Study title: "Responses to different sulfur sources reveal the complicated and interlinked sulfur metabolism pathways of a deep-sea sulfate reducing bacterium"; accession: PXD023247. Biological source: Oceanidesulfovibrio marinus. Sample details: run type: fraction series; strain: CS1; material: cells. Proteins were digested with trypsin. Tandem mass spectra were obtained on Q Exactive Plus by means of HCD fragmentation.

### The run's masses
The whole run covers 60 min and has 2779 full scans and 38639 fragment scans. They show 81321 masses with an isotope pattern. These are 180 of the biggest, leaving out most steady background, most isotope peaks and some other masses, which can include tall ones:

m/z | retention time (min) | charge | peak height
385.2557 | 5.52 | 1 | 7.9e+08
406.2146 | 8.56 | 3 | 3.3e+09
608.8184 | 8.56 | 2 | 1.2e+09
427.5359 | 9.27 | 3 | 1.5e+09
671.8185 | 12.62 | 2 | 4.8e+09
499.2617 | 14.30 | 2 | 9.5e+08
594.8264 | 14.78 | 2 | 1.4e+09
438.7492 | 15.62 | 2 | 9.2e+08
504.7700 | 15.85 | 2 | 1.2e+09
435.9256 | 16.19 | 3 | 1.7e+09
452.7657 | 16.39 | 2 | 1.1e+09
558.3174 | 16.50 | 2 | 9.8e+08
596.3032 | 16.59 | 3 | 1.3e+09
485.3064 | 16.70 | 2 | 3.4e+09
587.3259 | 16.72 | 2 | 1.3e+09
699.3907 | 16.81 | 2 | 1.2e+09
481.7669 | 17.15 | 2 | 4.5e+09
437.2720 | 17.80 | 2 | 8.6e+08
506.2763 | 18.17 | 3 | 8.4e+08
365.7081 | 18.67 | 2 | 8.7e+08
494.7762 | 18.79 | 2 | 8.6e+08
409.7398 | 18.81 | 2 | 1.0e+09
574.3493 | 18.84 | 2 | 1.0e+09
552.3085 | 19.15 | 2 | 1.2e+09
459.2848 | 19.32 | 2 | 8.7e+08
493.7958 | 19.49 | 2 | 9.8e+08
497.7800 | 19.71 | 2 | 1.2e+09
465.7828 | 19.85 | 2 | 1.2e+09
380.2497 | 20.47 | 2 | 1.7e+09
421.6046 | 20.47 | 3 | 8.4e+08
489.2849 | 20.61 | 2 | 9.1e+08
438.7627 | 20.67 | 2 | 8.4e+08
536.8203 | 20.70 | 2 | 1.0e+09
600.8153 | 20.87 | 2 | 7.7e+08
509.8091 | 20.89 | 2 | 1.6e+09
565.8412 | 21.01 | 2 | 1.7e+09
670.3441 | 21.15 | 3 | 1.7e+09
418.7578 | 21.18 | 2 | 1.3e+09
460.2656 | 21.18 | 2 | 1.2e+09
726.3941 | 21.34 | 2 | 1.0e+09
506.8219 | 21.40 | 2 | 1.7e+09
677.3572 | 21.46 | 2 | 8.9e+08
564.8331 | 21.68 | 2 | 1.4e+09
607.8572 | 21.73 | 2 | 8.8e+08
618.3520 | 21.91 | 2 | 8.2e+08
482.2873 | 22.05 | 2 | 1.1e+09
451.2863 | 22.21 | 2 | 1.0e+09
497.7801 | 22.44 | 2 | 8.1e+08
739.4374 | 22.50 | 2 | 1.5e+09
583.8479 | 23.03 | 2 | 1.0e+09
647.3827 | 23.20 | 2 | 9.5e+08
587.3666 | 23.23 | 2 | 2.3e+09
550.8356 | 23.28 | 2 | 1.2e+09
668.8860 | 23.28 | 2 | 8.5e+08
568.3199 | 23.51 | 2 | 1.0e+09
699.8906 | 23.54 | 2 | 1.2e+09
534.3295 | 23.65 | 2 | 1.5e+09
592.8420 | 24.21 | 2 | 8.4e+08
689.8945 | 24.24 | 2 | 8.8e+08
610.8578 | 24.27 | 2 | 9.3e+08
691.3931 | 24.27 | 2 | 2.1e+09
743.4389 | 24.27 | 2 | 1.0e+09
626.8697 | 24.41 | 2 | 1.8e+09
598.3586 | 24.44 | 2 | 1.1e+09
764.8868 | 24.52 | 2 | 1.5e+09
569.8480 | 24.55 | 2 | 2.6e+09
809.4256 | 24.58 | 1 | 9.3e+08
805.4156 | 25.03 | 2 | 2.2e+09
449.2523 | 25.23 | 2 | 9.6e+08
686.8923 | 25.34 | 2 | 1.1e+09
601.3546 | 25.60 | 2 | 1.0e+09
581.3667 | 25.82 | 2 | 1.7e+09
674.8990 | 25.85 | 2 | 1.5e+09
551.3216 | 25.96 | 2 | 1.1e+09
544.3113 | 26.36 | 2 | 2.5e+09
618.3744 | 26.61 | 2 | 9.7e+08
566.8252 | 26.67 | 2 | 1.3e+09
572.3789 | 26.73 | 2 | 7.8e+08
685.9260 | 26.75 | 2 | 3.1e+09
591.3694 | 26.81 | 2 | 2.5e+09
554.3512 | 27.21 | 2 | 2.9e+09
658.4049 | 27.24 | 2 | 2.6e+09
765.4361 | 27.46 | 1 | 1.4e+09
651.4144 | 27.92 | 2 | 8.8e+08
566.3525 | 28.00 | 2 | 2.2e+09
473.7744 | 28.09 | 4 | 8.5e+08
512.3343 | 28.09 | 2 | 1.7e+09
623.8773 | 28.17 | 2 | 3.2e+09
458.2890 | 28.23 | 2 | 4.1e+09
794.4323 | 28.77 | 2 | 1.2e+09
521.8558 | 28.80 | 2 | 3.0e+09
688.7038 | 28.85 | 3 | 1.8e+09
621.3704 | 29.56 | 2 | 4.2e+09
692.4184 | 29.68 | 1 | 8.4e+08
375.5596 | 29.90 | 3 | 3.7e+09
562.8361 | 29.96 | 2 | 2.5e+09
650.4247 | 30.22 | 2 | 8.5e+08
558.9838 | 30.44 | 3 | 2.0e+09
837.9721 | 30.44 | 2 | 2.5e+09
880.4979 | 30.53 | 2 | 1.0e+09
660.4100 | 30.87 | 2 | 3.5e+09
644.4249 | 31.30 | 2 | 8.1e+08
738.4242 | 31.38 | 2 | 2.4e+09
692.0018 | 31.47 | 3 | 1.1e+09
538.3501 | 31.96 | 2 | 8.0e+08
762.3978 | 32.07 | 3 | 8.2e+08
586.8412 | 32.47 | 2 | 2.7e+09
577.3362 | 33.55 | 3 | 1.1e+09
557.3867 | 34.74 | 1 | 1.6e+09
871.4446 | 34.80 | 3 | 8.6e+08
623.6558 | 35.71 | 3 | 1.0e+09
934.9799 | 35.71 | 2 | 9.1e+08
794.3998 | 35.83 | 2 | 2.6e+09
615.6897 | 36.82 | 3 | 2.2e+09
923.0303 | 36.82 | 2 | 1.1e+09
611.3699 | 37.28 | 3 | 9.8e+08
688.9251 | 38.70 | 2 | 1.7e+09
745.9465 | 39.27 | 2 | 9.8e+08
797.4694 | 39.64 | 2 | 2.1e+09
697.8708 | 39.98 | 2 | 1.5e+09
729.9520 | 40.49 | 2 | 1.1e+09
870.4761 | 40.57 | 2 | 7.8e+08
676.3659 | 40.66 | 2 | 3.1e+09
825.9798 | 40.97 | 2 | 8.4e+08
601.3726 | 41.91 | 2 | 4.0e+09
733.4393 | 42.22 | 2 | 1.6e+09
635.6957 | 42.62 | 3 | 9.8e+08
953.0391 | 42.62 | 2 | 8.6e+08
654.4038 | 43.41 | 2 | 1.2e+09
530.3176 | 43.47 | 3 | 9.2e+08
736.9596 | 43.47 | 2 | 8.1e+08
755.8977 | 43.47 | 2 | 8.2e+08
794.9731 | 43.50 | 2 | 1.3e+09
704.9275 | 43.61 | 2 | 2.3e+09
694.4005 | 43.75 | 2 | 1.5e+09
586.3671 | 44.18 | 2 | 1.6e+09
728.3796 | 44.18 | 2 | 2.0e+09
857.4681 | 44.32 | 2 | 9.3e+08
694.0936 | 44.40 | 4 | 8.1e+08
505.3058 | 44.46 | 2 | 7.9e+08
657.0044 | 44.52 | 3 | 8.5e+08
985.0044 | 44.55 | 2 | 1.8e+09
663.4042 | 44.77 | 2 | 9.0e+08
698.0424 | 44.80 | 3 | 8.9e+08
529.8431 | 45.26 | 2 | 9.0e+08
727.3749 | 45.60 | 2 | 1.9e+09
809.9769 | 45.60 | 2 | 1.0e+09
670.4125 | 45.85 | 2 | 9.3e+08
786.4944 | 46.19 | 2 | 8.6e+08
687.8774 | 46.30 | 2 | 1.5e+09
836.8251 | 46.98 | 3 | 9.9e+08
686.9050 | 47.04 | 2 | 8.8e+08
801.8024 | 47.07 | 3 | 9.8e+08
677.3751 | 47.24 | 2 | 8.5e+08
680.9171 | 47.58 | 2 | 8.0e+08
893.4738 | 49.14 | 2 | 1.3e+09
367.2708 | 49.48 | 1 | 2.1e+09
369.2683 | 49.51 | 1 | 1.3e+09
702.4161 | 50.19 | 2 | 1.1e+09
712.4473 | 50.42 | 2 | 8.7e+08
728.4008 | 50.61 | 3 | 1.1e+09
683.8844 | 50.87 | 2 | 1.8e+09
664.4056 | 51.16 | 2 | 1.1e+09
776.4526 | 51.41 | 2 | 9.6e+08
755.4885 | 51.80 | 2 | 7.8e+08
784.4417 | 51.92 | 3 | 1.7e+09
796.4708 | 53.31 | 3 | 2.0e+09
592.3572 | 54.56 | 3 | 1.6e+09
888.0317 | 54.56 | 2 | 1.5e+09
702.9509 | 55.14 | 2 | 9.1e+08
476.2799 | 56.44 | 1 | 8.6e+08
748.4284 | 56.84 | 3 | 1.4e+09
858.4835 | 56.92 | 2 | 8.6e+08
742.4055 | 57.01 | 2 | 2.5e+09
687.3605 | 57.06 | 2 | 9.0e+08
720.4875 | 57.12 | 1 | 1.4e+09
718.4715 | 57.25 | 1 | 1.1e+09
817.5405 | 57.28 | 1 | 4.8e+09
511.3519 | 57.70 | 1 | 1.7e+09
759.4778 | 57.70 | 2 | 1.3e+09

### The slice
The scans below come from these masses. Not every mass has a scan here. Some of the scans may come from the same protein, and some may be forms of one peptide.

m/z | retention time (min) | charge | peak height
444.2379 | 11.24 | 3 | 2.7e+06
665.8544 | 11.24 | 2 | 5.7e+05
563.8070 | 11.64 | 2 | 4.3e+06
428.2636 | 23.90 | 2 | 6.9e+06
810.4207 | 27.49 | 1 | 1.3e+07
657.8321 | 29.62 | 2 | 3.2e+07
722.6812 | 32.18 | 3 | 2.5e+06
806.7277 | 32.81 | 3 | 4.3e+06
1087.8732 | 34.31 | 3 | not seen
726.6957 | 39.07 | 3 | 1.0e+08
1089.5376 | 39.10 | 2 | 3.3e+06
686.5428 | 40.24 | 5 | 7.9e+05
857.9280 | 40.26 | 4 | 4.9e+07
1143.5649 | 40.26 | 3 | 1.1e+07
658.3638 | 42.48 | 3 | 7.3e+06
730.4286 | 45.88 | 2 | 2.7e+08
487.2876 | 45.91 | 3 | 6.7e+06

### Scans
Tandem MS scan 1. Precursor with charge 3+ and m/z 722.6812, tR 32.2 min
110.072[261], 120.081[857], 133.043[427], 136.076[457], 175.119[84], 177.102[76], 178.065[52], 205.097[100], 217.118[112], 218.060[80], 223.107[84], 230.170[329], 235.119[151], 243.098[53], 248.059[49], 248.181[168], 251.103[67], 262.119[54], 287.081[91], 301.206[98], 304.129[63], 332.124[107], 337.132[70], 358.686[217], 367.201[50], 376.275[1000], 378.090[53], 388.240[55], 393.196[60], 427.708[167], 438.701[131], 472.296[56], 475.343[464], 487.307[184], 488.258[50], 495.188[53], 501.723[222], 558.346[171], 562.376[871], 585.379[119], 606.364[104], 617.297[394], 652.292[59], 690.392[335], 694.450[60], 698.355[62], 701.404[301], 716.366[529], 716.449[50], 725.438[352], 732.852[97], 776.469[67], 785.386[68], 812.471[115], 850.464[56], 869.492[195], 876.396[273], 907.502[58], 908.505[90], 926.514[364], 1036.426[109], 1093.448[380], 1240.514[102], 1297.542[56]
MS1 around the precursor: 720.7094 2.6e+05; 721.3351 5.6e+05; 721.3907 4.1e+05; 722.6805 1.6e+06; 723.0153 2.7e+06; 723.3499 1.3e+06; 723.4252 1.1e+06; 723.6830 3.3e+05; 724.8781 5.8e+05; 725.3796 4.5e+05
What each peak is: 120.081 (imm. F), 133.043 (imm. C(cam)), 136.076 (imm. Y), 177.102 (GF-CO internal), 205.097 (GF internal), 218.060 (C(+57.02)G internal), 223.107 (SY-CO internal), 230.170 (whole tag), 251.103 (SY internal), 262.119 (GFG internal), 376.275 (y1), 378.090 (C(+57.02)C(+57.02)G internal), 475.343 (y2), 488.258 (b2), 562.376 (y3), 617.297 (b3), 698.355 (b4-H2O), 716.366 (b4), 725.438 (y4), 812.471 (y5), 869.492 (y6), 876.396 (b5), 908.505 (y7-H2O), 926.514 (y7), 1036.426 (b6), 1093.448 (b7), 1240.514 (b8), 1297.542 (b9)
Potential peptides:
* (+229.16)-EEEVC(+57.02)C(+57.02)GFGGSYSVK(+229.16) [near certain, 99%]
From: 4Fe-4S dicluster domain-containing protein (E8L03_10985, A0ABX6NFS2)

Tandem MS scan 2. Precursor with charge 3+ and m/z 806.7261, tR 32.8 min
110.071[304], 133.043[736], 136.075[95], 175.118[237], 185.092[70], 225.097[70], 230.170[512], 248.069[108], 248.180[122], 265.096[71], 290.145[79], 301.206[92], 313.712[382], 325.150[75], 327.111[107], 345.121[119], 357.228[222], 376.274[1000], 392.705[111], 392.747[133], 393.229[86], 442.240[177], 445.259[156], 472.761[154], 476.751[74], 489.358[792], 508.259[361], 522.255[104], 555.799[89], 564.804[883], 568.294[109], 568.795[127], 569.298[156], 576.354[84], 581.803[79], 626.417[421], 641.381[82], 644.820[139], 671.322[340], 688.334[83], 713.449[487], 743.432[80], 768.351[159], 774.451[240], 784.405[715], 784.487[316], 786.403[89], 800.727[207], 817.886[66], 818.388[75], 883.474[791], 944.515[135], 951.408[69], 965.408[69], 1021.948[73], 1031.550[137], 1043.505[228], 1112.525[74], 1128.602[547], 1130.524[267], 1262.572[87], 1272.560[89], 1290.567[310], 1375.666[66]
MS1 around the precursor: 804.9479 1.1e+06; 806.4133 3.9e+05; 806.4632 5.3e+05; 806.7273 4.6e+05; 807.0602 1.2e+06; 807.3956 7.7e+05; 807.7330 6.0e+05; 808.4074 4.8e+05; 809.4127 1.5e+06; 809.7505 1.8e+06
What each peak is: 110.071 (imm. H), 133.043 (imm. C(cam)), 136.075 (imm. Y), 185.092 (PS internal), 225.097 (SH internal), 230.170 (whole tag), 248.069 (C(+57.02)S internal), 313.712 (y3^2), 327.111 (SC(+57.02)P-H2O internal), 345.121 (SC(+57.02)P internal), 357.228 (y4^2), 376.274 (y1), 392.747 (y5^2), 393.229 (b1), 472.761 (y6^2), 489.358 (y2), 508.259 (b2), 555.799 (y8-H2O^2), 564.804 (y8^2), 626.417 (y3), 644.820 (y9^2), 671.322 (b3), 688.334 (y10^2), 713.449 (y4), 768.351 (y11^2), 784.405 (b4), 784.487 (y5), 800.727 (p-H2O^3), 817.886 (y12^2), 818.388 (y12^2 isotope), 883.474 (b5), 944.515 (y6), 965.408 (b14^2), 1021.948 (b15^2), 1031.550 (y7), 1043.505 (b6), 1112.525 (b7-H2O), 1128.602 (y8), 1262.572 (a8), 1272.560 (b8-H2O), 1290.567 (b8), 1375.666 (y10)
Potential peptides:
* (+229.16)-YDYIVC(+57.02)SC(+57.02)PSC(+57.02)ASHLK(+229.16) [near certain, 99%]
From: 4Fe-4S dicluster domain-containing protein (E8L03_10985, A0ABX6NFS2)

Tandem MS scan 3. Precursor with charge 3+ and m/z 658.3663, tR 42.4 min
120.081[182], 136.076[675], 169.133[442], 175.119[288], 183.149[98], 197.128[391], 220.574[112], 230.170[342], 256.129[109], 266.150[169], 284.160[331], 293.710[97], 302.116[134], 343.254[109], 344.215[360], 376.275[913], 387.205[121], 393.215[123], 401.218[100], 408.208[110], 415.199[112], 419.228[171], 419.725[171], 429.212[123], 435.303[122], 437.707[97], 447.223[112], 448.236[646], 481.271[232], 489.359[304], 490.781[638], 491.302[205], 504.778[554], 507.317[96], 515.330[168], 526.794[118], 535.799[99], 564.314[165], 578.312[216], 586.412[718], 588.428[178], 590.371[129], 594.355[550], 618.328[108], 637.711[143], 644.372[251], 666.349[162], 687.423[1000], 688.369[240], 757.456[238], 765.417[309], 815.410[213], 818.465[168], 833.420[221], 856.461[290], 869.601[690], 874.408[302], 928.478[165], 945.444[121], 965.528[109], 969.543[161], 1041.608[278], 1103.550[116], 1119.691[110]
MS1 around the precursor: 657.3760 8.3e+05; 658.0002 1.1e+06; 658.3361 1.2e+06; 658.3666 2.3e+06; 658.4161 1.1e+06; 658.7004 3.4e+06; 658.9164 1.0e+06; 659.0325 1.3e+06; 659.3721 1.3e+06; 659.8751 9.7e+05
What each peak is: 175.119 (y1), 230.170 (whole tag), 515.330 (y5), 618.328 (b4), 644.372 (y6), 757.456 (y7), 815.410 (b7-H2O), 833.420 (b7), 1041.608 (y11), 1103.550 (b11)
Potential peptides:
* (+229.16)-TGETAGSVGGGLLEAAVVR [very likely, 90%]
From: Xanthine dehydrogenase accessory factor (DQK91_14285, A0A6P1ZFK8)
Apparently also in the isolation window: (+229.16)-NHLPM(+15.99)GLFMPVDK(+229.16) (3+), giving 376.275 (y1), 481.271 (b2), 491.302 (y2), 590.371 (y3), 594.355 (b3), 687.423 (y4), 818.465 (y5), 965.528 (y6)

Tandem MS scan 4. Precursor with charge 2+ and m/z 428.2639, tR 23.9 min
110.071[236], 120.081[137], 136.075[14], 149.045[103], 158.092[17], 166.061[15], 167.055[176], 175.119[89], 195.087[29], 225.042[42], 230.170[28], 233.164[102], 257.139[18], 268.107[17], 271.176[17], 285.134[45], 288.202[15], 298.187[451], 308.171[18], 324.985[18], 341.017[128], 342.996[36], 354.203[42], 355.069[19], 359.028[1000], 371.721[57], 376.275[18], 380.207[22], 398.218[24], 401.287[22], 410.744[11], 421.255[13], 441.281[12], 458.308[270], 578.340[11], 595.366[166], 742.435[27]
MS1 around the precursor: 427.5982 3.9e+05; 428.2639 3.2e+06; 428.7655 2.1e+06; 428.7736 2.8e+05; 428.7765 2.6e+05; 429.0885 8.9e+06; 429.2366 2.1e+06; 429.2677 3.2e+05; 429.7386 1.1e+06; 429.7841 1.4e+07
What each peak is: 110.071 (imm. H), 120.081 (imm. F), 158.092 (y1-NH3), 175.119 (y1), 195.087 (HG internal), 233.164 (a2), 257.139 (FH-CO internal), 271.176 (y2-NH3), 285.134 (FH internal), 288.202 (y2), 298.187 (y5^2), 308.171 (HGL internal), 371.721 (y6^2), 380.207 (b3-H2O), 398.218 (b3), 401.287 (y3), 421.255 (HGLL internal), 441.281 (y4-NH3), 458.308 (y4), 578.340 (y5-NH3), 595.366 (y5), 742.435 (y6)
Potential peptides:
* LFHGLLR [near certain, 99%]
From: 4Fe-4S dicluster domain-containing protein (E8L03_10985, A0ABX6NFS2)

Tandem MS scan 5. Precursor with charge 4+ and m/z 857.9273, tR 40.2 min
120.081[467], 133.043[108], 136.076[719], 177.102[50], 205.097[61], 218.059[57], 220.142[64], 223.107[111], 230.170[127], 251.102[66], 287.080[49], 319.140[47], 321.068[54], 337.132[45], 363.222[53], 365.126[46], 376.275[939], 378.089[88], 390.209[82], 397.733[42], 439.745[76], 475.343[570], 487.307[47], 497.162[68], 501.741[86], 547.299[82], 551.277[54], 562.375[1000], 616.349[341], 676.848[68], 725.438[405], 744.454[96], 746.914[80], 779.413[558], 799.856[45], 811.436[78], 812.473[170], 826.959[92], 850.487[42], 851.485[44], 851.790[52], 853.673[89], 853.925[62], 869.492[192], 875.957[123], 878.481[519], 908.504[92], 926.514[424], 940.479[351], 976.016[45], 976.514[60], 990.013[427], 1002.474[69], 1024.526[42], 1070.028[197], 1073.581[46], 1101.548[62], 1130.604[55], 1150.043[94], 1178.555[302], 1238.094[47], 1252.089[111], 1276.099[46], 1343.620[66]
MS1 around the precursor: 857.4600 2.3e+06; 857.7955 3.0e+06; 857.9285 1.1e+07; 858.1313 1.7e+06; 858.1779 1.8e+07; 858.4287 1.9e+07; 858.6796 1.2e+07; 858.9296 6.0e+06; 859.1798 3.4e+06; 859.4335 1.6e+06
Against scan 1, this peptide measures about 1262.66 Da heavier. Shared peaks include that scan's y1, y2, y3, y4, y5, y6 and y7.
What each peak is: 120.081 (imm. F), 133.043 (imm. C(cam)), 136.076 (imm. Y), 177.102 (GF-CO internal), 205.097 (GF internal), 218.059 (C(+57.02)G internal), 223.107 (SY-CO internal), 230.170 (whole tag), 251.102 (SY internal), 319.140 (GFGG internal), 321.068 (C(+57.02)C(+57.02) internal), 363.222 (y4^2), 365.126 (C(+57.02)GF internal), 376.275 (y1), 378.089 (C(+57.02)C(+57.02)G internal), 397.733 (y5-H2O^2), 475.343 (y2), 487.307 (b3), 562.375 (y3), 616.349 (b4), 725.438 (y4), 746.914 (b9^2), 779.413 (b5), 811.436 (b10^2), 812.473 (y5), 850.487 (a6), 851.485 (y6-H2O), 853.673 (p-NH3^4), 853.925 (p-NH3^4 isotope), 869.492 (y6), 875.957 (b11^2), 878.481 (b6), 908.504 (y7-H2O), 926.514 (y7), 940.479 (b12^2), 990.013 (b13^2), 1002.474 (PC(+57.02)K(+229.16)EEE internal), 1070.028 (b14^2), 1073.581 (y8), 1130.604 (y9), 1150.043 (b15^2), 1178.555 (b16^2), 1252.089 (b17^2), 1276.099 (y18^2), 1343.620 (b20-H2O^2)
Potential peptides:
* (+229.16)-SGLEYVPC(+57.02)K(+229.16)EEEVC(+57.02)C(+57.02)GFGGSYSVK(+229.16) [near certain, 99%]
From: 4Fe-4S dicluster domain-containing protein (E8L03_10985, A0ABX6NFS2)

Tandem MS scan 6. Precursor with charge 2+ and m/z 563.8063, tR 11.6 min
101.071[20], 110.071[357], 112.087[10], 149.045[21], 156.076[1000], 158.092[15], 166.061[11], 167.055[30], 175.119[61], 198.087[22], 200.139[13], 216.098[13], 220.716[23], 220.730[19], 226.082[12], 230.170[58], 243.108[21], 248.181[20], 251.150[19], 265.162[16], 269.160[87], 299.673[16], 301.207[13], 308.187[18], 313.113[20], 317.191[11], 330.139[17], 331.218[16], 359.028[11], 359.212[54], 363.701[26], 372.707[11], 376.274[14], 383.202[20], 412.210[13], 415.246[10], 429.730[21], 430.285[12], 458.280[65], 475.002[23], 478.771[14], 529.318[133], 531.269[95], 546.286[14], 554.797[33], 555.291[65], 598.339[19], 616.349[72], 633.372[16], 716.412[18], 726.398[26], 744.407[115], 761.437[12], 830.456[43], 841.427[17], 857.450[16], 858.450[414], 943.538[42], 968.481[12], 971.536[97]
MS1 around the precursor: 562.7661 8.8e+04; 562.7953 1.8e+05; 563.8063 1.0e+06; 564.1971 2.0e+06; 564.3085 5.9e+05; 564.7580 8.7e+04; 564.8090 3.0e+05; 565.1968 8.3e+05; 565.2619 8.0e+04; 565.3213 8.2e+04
What each peak is: 101.071 (imm. Q), 110.071 (imm. H), 156.076 (y1), 198.087 (SQ-H2O internal), 216.098 (SQ internal), 230.170 (whole tag), 243.108 (QN internal), 251.150 (y2-H2O), 269.160 (y2), 330.139 (SQN internal), 331.218 (a1), 359.212 (b1), 383.202 (y3), 430.285 (a2), 458.280 (b2), 529.318 (b3), 554.797 (p-H2O^2), 555.291 (p-NH3^2), 598.339 (b4-H2O), 616.349 (b4), 716.412 (a5), 726.398 (b5-H2O), 744.407 (b5), 830.456 (a6), 841.427 (b6-NH3), 858.450 (b6), 943.538 (a7), 971.536 (b7)
Potential peptides:
* (+229.16)-EVASQNIH [near certain, 99%]
From: 4Fe-4S dicluster domain-containing protein (E8L03_10985, A0ABX6NFS2)

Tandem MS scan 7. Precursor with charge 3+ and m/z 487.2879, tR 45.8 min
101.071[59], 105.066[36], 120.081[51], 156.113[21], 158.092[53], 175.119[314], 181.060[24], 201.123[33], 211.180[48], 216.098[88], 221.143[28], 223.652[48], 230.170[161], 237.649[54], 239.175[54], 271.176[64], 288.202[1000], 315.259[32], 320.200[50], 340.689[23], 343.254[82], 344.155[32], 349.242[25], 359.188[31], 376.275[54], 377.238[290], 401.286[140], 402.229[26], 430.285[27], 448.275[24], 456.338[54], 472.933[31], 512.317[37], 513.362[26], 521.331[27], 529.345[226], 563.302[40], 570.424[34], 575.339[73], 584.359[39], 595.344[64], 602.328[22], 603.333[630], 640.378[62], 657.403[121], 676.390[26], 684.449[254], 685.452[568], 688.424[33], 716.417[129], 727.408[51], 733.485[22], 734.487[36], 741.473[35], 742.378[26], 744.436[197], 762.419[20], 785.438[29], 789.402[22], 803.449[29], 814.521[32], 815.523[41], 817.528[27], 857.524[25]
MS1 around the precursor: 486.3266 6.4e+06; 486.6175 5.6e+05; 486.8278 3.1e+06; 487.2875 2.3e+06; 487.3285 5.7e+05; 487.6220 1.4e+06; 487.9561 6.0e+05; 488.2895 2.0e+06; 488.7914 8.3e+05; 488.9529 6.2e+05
What each peak is: 101.071 (imm. Q), 120.081 (imm. F), 158.092 (y1-NH3), 175.119 (y1), 201.123 (IS internal), 216.098 (SQ internal), 230.170 (whole tag), 271.176 (y2-NH3), 288.202 (y2), 344.155 (SQQ internal), 349.242 (a1), 377.238 (b1), 401.286 (y3), 512.317 (y4-NH3), 529.345 (y4), 575.339 (a3), 603.333 (b3), 640.378 (y5-NH3), 657.403 (y5), 688.424 (a4), 716.417 (b4), 727.408 (y6-NH3), 744.436 (y6), 785.438 (b5-H2O), 803.449 (b5), 857.524 (y7)
Potential peptides:
* (+229.16)-FPEISQQILR [near certain, 99%]
From: 4Fe-4S dicluster domain-containing protein (E8L03_10985, A0ABX6NFS2)

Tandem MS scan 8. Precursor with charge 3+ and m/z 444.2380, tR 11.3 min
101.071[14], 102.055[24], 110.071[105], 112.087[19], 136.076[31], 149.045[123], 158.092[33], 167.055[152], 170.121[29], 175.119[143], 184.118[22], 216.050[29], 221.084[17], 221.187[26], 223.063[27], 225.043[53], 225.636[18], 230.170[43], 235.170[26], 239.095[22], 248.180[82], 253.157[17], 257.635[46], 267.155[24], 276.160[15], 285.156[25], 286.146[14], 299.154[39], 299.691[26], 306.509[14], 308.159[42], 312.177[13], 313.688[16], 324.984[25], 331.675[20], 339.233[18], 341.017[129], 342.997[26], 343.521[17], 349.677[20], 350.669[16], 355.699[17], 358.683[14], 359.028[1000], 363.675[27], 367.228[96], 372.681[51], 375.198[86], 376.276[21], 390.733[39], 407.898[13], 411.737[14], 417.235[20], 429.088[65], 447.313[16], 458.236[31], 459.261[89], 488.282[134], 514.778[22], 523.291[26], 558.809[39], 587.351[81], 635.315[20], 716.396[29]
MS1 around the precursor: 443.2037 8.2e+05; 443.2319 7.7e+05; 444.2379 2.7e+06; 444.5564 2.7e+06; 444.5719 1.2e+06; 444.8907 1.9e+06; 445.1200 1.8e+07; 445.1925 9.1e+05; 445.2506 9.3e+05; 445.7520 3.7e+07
What each peak is: 102.055 (imm. E), 110.071 (imm. H), 112.087 (imm. R-NH3), 158.092 (y1-NH3), 175.119 (y1), 184.118 (b1^2), 230.170 (whole tag), 257.635 (b2^2), 299.154 (b3-H2O^2), 308.159 (b3^2), 339.233 (a1), 363.675 (b4-H2O^2), 367.228 (b1), 372.681 (b4^2), 375.198 (y3), 488.282 (y4), 587.351 (y5), 716.396 (y6)
Potential peptides:
* (+229.16)-HM(+15.99)TEVLAER [near certain, 99%]
From: 4Fe-4S dicluster domain-containing protein (E8L03_10985, A0ABX6NFS2)

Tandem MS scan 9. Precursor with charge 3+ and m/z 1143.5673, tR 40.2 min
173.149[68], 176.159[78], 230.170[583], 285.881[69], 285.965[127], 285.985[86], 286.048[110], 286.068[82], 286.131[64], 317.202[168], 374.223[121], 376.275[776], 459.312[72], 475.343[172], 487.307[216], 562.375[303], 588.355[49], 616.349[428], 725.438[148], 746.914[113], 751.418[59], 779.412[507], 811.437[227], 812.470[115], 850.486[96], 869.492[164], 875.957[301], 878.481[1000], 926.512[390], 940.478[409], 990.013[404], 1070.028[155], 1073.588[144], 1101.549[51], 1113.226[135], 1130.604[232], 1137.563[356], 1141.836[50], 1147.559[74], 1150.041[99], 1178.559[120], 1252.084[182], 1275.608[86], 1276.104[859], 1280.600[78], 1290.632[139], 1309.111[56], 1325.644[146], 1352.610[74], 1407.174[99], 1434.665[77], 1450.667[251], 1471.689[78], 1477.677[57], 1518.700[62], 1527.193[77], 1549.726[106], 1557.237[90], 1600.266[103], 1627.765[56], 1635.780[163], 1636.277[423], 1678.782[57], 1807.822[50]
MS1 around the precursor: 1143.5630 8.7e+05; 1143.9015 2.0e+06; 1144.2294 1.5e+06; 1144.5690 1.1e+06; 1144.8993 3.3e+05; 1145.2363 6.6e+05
The same neutral mass as scan 5, at another charge and at about the same time. Recurring here: that scan's y3, y4, y5, y6, y7, y8, y9 and y18^2.
What each peak is: 230.170 (whole tag), 317.202 (b1), 374.223 (b2), 376.275 (y1), 459.312 (a3), 475.343 (y2), 487.307 (b3), 562.375 (y3), 588.355 (a4), 616.349 (b4), 725.438 (y4), 746.914 (b9^2), 751.418 (a5), 779.412 (b5), 811.437 (b10^2), 812.470 (y5), 850.486 (a6), 869.492 (y6), 875.957 (b11^2), 878.481 (b6), 926.512 (y7), 940.478 (b12^2), 990.013 (b13^2), 1070.028 (b14^2), 1073.588 (y8), 1130.604 (y9), 1137.563 (p-H2O^3), 1147.559 (y16^2), 1150.041 (b15^2), 1178.559 (b16^2), 1252.084 (b17^2), 1276.104 (y18^2), 1280.600 (b18^2), 1290.632 (y10), 1309.111 (b19^2), 1325.644 (y19^2), 1407.174 (y20^2), 1450.667 (y11), 1471.689 (y21^2), 1477.677 (b22^2), 1518.700 (b23-NH3^2), 1527.193 (b23^2), 1549.726 (y12), 1678.782 (y13), 1807.822 (y14)
Potential peptides:
* (+229.16)-SGLEYVPC(+57.02)K(+229.16)EEEVC(+57.02)C(+57.02)GFGGSYSVK(+229.16) [near certain, 99%]
From: 4Fe-4S dicluster domain-containing protein (E8L03_10985, A0ABX6NFS2)

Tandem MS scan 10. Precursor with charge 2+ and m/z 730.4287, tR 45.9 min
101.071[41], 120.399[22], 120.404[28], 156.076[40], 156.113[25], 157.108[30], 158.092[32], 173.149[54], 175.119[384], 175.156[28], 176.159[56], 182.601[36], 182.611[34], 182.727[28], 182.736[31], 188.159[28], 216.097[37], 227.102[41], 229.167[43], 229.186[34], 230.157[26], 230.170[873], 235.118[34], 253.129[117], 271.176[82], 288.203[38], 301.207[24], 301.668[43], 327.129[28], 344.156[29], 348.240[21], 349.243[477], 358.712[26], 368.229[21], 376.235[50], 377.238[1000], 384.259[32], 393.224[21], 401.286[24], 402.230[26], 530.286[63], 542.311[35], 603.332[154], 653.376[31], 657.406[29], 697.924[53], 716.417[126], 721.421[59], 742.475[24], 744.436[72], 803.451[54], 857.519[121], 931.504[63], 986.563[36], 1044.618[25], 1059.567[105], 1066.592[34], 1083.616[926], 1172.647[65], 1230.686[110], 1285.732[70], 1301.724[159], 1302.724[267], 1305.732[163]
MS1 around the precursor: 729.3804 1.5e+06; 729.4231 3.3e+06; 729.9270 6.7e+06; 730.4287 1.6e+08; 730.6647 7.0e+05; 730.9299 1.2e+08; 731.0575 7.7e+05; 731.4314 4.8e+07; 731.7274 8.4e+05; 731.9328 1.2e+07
The same neutral mass as scan 7, in a different charge state and at about the same time. Recurring here: that scan's b4, b5, y1, y2, y3, y5, y6 and y7.
What each peak is: 101.071 (imm. Q), 157.108 (y1-H2O), 158.092 (y1-NH3), 175.119 (y1), 216.097 (SQ internal), 227.102 (PE internal), 230.170 (whole tag), 271.176 (y2-NH3), 288.203 (y2), 344.156 (SQQ internal), 349.243 (a1), 377.238 (b1), 384.259 (y3-NH3), 401.286 (y3), 542.311 (y9^2), 603.332 (b3), 657.406 (y5), 716.417 (b4), 721.421 (p-H2O^2), 744.436 (y6), 803.451 (b5), 857.519 (y7), 931.504 (b6), 986.563 (y8), 1059.567 (b7), 1066.592 (y9-NH3), 1083.616 (y9), 1172.647 (b8), 1285.732 (b9)
Potential peptides:
* (+229.16)-FPEISQQILR [near certain, 99%]
From: 4Fe-4S dicluster domain-containing protein (E8L03_10985, A0ABX6NFS2)

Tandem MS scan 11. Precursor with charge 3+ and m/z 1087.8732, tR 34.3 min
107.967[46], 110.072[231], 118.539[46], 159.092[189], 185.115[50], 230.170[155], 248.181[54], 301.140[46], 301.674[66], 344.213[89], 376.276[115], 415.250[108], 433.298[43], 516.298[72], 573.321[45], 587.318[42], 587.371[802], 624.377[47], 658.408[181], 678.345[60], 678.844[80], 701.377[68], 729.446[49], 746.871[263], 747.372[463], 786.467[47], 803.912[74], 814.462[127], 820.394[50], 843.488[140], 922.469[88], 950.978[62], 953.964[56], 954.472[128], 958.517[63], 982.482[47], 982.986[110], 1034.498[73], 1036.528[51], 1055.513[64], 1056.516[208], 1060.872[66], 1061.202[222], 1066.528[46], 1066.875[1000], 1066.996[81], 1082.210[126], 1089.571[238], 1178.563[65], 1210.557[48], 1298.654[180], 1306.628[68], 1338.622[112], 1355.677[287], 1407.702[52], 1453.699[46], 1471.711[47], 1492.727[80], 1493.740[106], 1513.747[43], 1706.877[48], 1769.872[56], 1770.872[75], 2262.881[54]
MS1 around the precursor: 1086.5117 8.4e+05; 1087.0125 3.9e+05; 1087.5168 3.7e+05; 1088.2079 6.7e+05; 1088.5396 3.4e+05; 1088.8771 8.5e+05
What each peak is: 110.072 (imm. H), 159.092 (imm. W), 230.170 (whole tag), 344.213 (b1), 376.276 (y1), 415.250 (b2), 433.298 (y2), 516.298 (b3), 573.321 (b4), 587.371 (y4), 658.408 (y5), 678.345 (y12^2), 678.844 (y12^2 isotope), 701.377 (b5), 729.446 (y6), 746.871 (y13^2), 747.372 (y13^2 isotope), 786.467 (a6), 814.462 (b6), 843.488 (y7), 953.964 (b15^2), 958.517 (y8), 982.482 (b16^2), 1298.654 (y11), 1355.677 (y12), 1492.727 (y13), 1493.740 (y13 isotope), 1769.872 (b14), 1770.872 (b14 isotope)
Potential peptides:
* (+229.16)-NATGQIM(+15.99)TSYGTWIHGPNEDNAAPGGK(+229.16) [near certain, 99%]
From: 4Fe-4S dicluster domain-containing protein (E8L03_10985, A0ABX6NFS2)

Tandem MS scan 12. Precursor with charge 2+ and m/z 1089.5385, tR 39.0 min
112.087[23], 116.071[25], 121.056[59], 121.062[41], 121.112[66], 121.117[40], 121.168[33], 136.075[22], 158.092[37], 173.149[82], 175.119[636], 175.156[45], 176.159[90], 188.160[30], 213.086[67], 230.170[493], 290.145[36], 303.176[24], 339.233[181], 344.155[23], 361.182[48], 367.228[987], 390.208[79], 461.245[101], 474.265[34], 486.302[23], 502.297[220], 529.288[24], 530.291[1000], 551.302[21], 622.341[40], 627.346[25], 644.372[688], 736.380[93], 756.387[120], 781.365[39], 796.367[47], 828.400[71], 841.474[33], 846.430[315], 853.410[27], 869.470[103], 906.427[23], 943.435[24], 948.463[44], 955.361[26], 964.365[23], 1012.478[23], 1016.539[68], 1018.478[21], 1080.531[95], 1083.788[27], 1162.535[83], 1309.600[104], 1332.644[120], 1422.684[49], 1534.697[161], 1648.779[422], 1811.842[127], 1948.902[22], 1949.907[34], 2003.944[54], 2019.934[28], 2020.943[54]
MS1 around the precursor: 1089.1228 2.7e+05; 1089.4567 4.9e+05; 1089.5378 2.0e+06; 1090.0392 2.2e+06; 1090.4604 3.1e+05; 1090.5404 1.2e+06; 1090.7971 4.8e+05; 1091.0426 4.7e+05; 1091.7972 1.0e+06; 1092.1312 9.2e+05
What each peak is: 112.087 (imm. R-NH3), 136.075 (imm. Y), 158.092 (y1-NH3), 175.119 (y1), 230.170 (whole tag), 290.145 (y2), 339.233 (a1), 344.155 (y3-NH3), 361.182 (y3), 367.228 (b1), 474.265 (y4), 502.297 (a2), 530.291 (b2), 627.346 (b3), 644.372 (y6), 756.387 (b4), 796.367 (b13^2), 841.474 (a5), 846.430 (y8), 869.470 (b5), 906.427 (y17^2), 1016.539 (b6), 1018.478 (y10), 1080.531 (p-H2O^2), 1162.535 (y12), 1309.600 (y13), 1332.644 (b10), 1422.684 (y14), 1534.697 (b12), 1648.779 (y16), 1811.842 (y17), 2003.944 (b17)
Potential peptides:
* (+229.16)-HYPEIFGSGDSDGLLADR [near certain, 99%]
From: 4Fe-4S dicluster domain-containing protein (E8L03_10985, A0ABX6NFS2)

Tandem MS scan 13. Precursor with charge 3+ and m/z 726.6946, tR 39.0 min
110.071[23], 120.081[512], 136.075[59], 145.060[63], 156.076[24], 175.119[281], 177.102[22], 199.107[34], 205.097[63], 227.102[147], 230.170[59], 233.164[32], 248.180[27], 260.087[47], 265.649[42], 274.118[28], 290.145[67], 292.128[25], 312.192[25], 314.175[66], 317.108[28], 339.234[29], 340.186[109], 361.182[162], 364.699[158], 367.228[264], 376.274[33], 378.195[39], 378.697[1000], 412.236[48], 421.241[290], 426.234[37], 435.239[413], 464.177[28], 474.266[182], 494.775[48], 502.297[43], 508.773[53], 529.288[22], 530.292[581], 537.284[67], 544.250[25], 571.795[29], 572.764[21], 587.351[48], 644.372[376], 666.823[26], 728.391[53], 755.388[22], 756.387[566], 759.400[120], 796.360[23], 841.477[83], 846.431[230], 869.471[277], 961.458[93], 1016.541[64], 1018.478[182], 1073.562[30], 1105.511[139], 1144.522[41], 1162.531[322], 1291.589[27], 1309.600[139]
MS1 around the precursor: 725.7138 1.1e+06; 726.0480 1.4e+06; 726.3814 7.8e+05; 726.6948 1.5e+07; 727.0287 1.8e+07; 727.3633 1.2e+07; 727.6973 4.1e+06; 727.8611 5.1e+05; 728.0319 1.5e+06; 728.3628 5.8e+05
The same neutral mass as scan 12, at another charge and at about the same time. Recurring here: that scan's y2, y3, y4, y6, y8, y10, y12 and y13.
What each peak is: 110.071 (imm. H), 120.081 (imm. F), 136.075 (imm. Y), 145.060 (GS internal), 175.119 (y1), 177.102 (FG-CO internal), 199.107 (PE-CO internal), 205.097 (FG internal), 227.102 (PE internal), 230.170 (whole tag), 260.087 (SGD internal), 265.649 (b2^2), 274.118 (FGS-H2O internal), 290.145 (y2), 292.128 (FGS internal), 314.175 (b3^2), 317.108 (GSGD internal), 339.234 (a1), 340.186 (PEI internal), 361.182 (y3), 367.228 (b1), 378.697 (b4^2), 426.234 (b5-H2O^2), 435.239 (b5^2), 474.266 (y4), 502.297 (a2), 508.773 (b6^2), 530.292 (b2), 537.284 (b7^2), 544.250 (y11-H2O^2), 571.795 (b8-H2O^2), 572.764 (y12-H2O^2), 587.351 (y5), 644.372 (y6), 666.823 (b10^2), 728.391 (a4), 756.387 (b4), 759.400 (y7), 796.360 (b13^2), 841.477 (a5), 846.431 (y8), 869.471 (b5), 961.458 (y9), 1016.541 (b6), 1018.478 (y10), 1073.562 (b7), 1105.511 (y11), 1144.522 (y12-H2O), 1162.531 (y12), 1291.589 (y13-H2O), 1309.600 (y13)
Potential peptides:
* (+229.16)-HYPEIFGSGDSDGLLADR [near certain, 99%]
From: 4Fe-4S dicluster domain-containing protein (E8L03_10985, A0ABX6NFS2)

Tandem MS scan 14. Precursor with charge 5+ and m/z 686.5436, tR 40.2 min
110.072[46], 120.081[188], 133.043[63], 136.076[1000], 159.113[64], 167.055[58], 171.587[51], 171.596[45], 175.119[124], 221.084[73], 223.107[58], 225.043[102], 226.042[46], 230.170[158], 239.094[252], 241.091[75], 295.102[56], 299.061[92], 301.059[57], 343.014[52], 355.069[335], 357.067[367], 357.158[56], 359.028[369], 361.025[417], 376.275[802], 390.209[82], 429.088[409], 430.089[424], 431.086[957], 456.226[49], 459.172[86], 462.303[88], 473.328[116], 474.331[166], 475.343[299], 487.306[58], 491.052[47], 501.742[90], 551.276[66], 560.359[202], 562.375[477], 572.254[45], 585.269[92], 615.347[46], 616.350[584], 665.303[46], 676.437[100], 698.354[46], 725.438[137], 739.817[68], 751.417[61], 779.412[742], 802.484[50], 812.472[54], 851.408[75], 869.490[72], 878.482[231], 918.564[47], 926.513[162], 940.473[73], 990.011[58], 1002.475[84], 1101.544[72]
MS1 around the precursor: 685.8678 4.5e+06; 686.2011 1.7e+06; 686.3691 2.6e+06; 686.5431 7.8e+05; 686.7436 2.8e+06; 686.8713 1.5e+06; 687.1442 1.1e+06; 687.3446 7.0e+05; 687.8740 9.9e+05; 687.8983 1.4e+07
The same neutral mass as scan 5, at another charge and at about the same time. Shared peaks include scan 5's b13^2, y1, y2, y3, y4, y5, y6 and y7.
What each peak is: 120.081 (imm. F), 133.043 (imm. C(cam)), 136.076 (imm. Y), 230.170 (whole tag), 357.158 (VPC(+57.02) internal), 376.275 (y1), 475.343 (y2), 487.306 (b3), 562.375 (y3), 615.347 (PC(+57.02)K(+229.16) internal), 616.350 (b4), 725.438 (y4), 751.417 (a5), 779.412 (b5), 812.472 (y5), 869.490 (y6), 878.482 (b6), 926.513 (y7), 940.473 (b12^2), 990.011 (b13^2), 1002.475 (PC(+57.02)K(+229.16)EEE internal)
Potential peptides:
* (+229.16)-SGLEYVPC(+57.02)K(+229.16)EEEVC(+57.02)C(+57.02)GFGGSYSVK(+229.16) [near certain, 99%]
From: 4Fe-4S dicluster domain-containing protein (E8L03_10985, A0ABX6NFS2)

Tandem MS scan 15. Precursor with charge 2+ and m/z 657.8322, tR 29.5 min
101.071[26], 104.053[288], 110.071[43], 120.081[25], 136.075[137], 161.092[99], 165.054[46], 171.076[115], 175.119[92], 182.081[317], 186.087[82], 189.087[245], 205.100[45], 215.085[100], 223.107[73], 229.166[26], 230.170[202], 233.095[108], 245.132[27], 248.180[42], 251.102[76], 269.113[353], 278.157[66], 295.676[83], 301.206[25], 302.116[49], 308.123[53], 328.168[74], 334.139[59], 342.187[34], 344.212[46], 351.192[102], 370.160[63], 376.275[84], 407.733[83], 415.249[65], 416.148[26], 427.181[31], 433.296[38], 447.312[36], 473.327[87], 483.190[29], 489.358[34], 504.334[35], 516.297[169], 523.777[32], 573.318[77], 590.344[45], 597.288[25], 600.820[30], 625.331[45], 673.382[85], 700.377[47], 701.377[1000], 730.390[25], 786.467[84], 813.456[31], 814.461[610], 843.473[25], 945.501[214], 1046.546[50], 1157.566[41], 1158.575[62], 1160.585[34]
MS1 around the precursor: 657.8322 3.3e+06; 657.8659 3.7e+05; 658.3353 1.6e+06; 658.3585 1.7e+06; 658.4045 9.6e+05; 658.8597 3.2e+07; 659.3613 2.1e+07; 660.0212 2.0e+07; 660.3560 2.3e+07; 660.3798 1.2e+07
Compared with scan 11, the neutral mass is about 1946.95 Da lighter. Shared peaks include that scan's b1, b2, b3, b4, b5 and b6.
What each peak is: 101.071 (imm. Q), 104.053 (imm. M), 136.075 (imm. Y), 161.092 (TS-CO internal), 171.076 (TS-H2O internal), 182.081 (y1), 186.087 (GQ internal), 189.087 (TS internal), 205.100 (MT-CO internal), 215.085 (MT-H2O internal), 230.170 (whole tag), 233.095 (MT internal), 245.132 (IM internal), 251.102 (y2-H2O), 269.113 (y2), 344.212 (b1), 370.160 (y3), 415.249 (b2), 483.190 (y4-H2O), 516.297 (b3), 573.318 (b4), 673.382 (a5), 701.377 (b5), 786.467 (a6), 814.461 (b6), 945.501 (b7), 1046.546 (b8)
Potential peptides:
* (+229.16)-NATGQIMTSY [near certain, 99%]
From: 4Fe-4S dicluster domain-containing protein (E8L03_10985, A0ABX6NFS2)

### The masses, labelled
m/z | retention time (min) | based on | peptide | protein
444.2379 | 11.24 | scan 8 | (+229.16)-HM(+15.99)TEVLAER | 4Fe-4S dicluster domain-containing protein (A0ABX6NFS2)
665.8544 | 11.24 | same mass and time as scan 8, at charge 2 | (+229.16)-HM(+15.99)TEVLAER | 4Fe-4S dicluster domain-containing protein (A0ABX6NFS2)
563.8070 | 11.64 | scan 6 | (+229.16)-EVASQNIH | 4Fe-4S dicluster domain-containing protein (A0ABX6NFS2)
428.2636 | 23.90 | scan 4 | LFHGLLR | 4Fe-4S dicluster domain-containing protein (A0ABX6NFS2)
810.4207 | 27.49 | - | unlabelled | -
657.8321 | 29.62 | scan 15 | (+229.16)-NATGQIMTSY | 4Fe-4S dicluster domain-containing protein (A0ABX6NFS2)
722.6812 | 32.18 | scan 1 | (+229.16)-EEEVC(+57.02)C(+57.02)GFGGSYSVK(+229.16) | 4Fe-4S dicluster domain-containing protein (A0ABX6NFS2)
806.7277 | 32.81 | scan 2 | (+229.16)-YDYIVC(+57.02)SC(+57.02)PSC(+57.02)ASHLK(+229.16) | 4Fe-4S dicluster domain-containing protein (A0ABX6NFS2)
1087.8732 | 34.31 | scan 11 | (+229.16)-NATGQIM(+15.99)TSYGTWIHGPNEDNAAPGGK(+229.16) | 4Fe-4S dicluster domain-containing protein (A0ABX6NFS2)
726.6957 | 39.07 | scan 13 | (+229.16)-HYPEIFGSGDSDGLLADR | 4Fe-4S dicluster domain-containing protein (A0ABX6NFS2)
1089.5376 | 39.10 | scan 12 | (+229.16)-HYPEIFGSGDSDGLLADR | 4Fe-4S dicluster domain-containing protein (A0ABX6NFS2)
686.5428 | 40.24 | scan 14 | (+229.16)-SGLEYVPC(+57.02)K(+229.16)EEEVC(+57.02)C(+57.02)GFGGSYSVK(+229.16) | 4Fe-4S dicluster domain-containing protein (A0ABX6NFS2)
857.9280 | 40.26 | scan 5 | (+229.16)-SGLEYVPC(+57.02)K(+229.16)EEEVC(+57.02)C(+57.02)GFGGSYSVK(+229.16) | 4Fe-4S dicluster domain-containing protein (A0ABX6NFS2)
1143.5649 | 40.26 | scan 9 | (+229.16)-SGLEYVPC(+57.02)K(+229.16)EEEVC(+57.02)C(+57.02)GFGGSYSVK(+229.16) | 4Fe-4S dicluster domain-containing protein (A0ABX6NFS2)
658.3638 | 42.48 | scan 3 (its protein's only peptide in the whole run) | (+229.16)-TGETAGSVGGGLLEAAVVR | Xanthine dehydrogenase accessory factor (A0A6P1ZFK8) (rests on one peptide)
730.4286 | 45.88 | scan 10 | (+229.16)-FPEISQQILR | 4Fe-4S dicluster domain-containing protein (A0ABX6NFS2)
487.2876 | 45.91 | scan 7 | (+229.16)-FPEISQQILR | 4Fe-4S dicluster domain-containing protein (A0ABX6NFS2)

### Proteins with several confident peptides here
- Scans 1, 2, 4, 5, 6, 7, 8, 9, 10, 11, 12, 13, 14 and 15: 10 peptides of 4Fe-4S dicluster domain-containing protein (E8L03_10985, A0ABX6NFS2). These scans cover residues 260-286, 412-418, 536-543, 550-583, 638-671 and 711-719 of its 722 residues.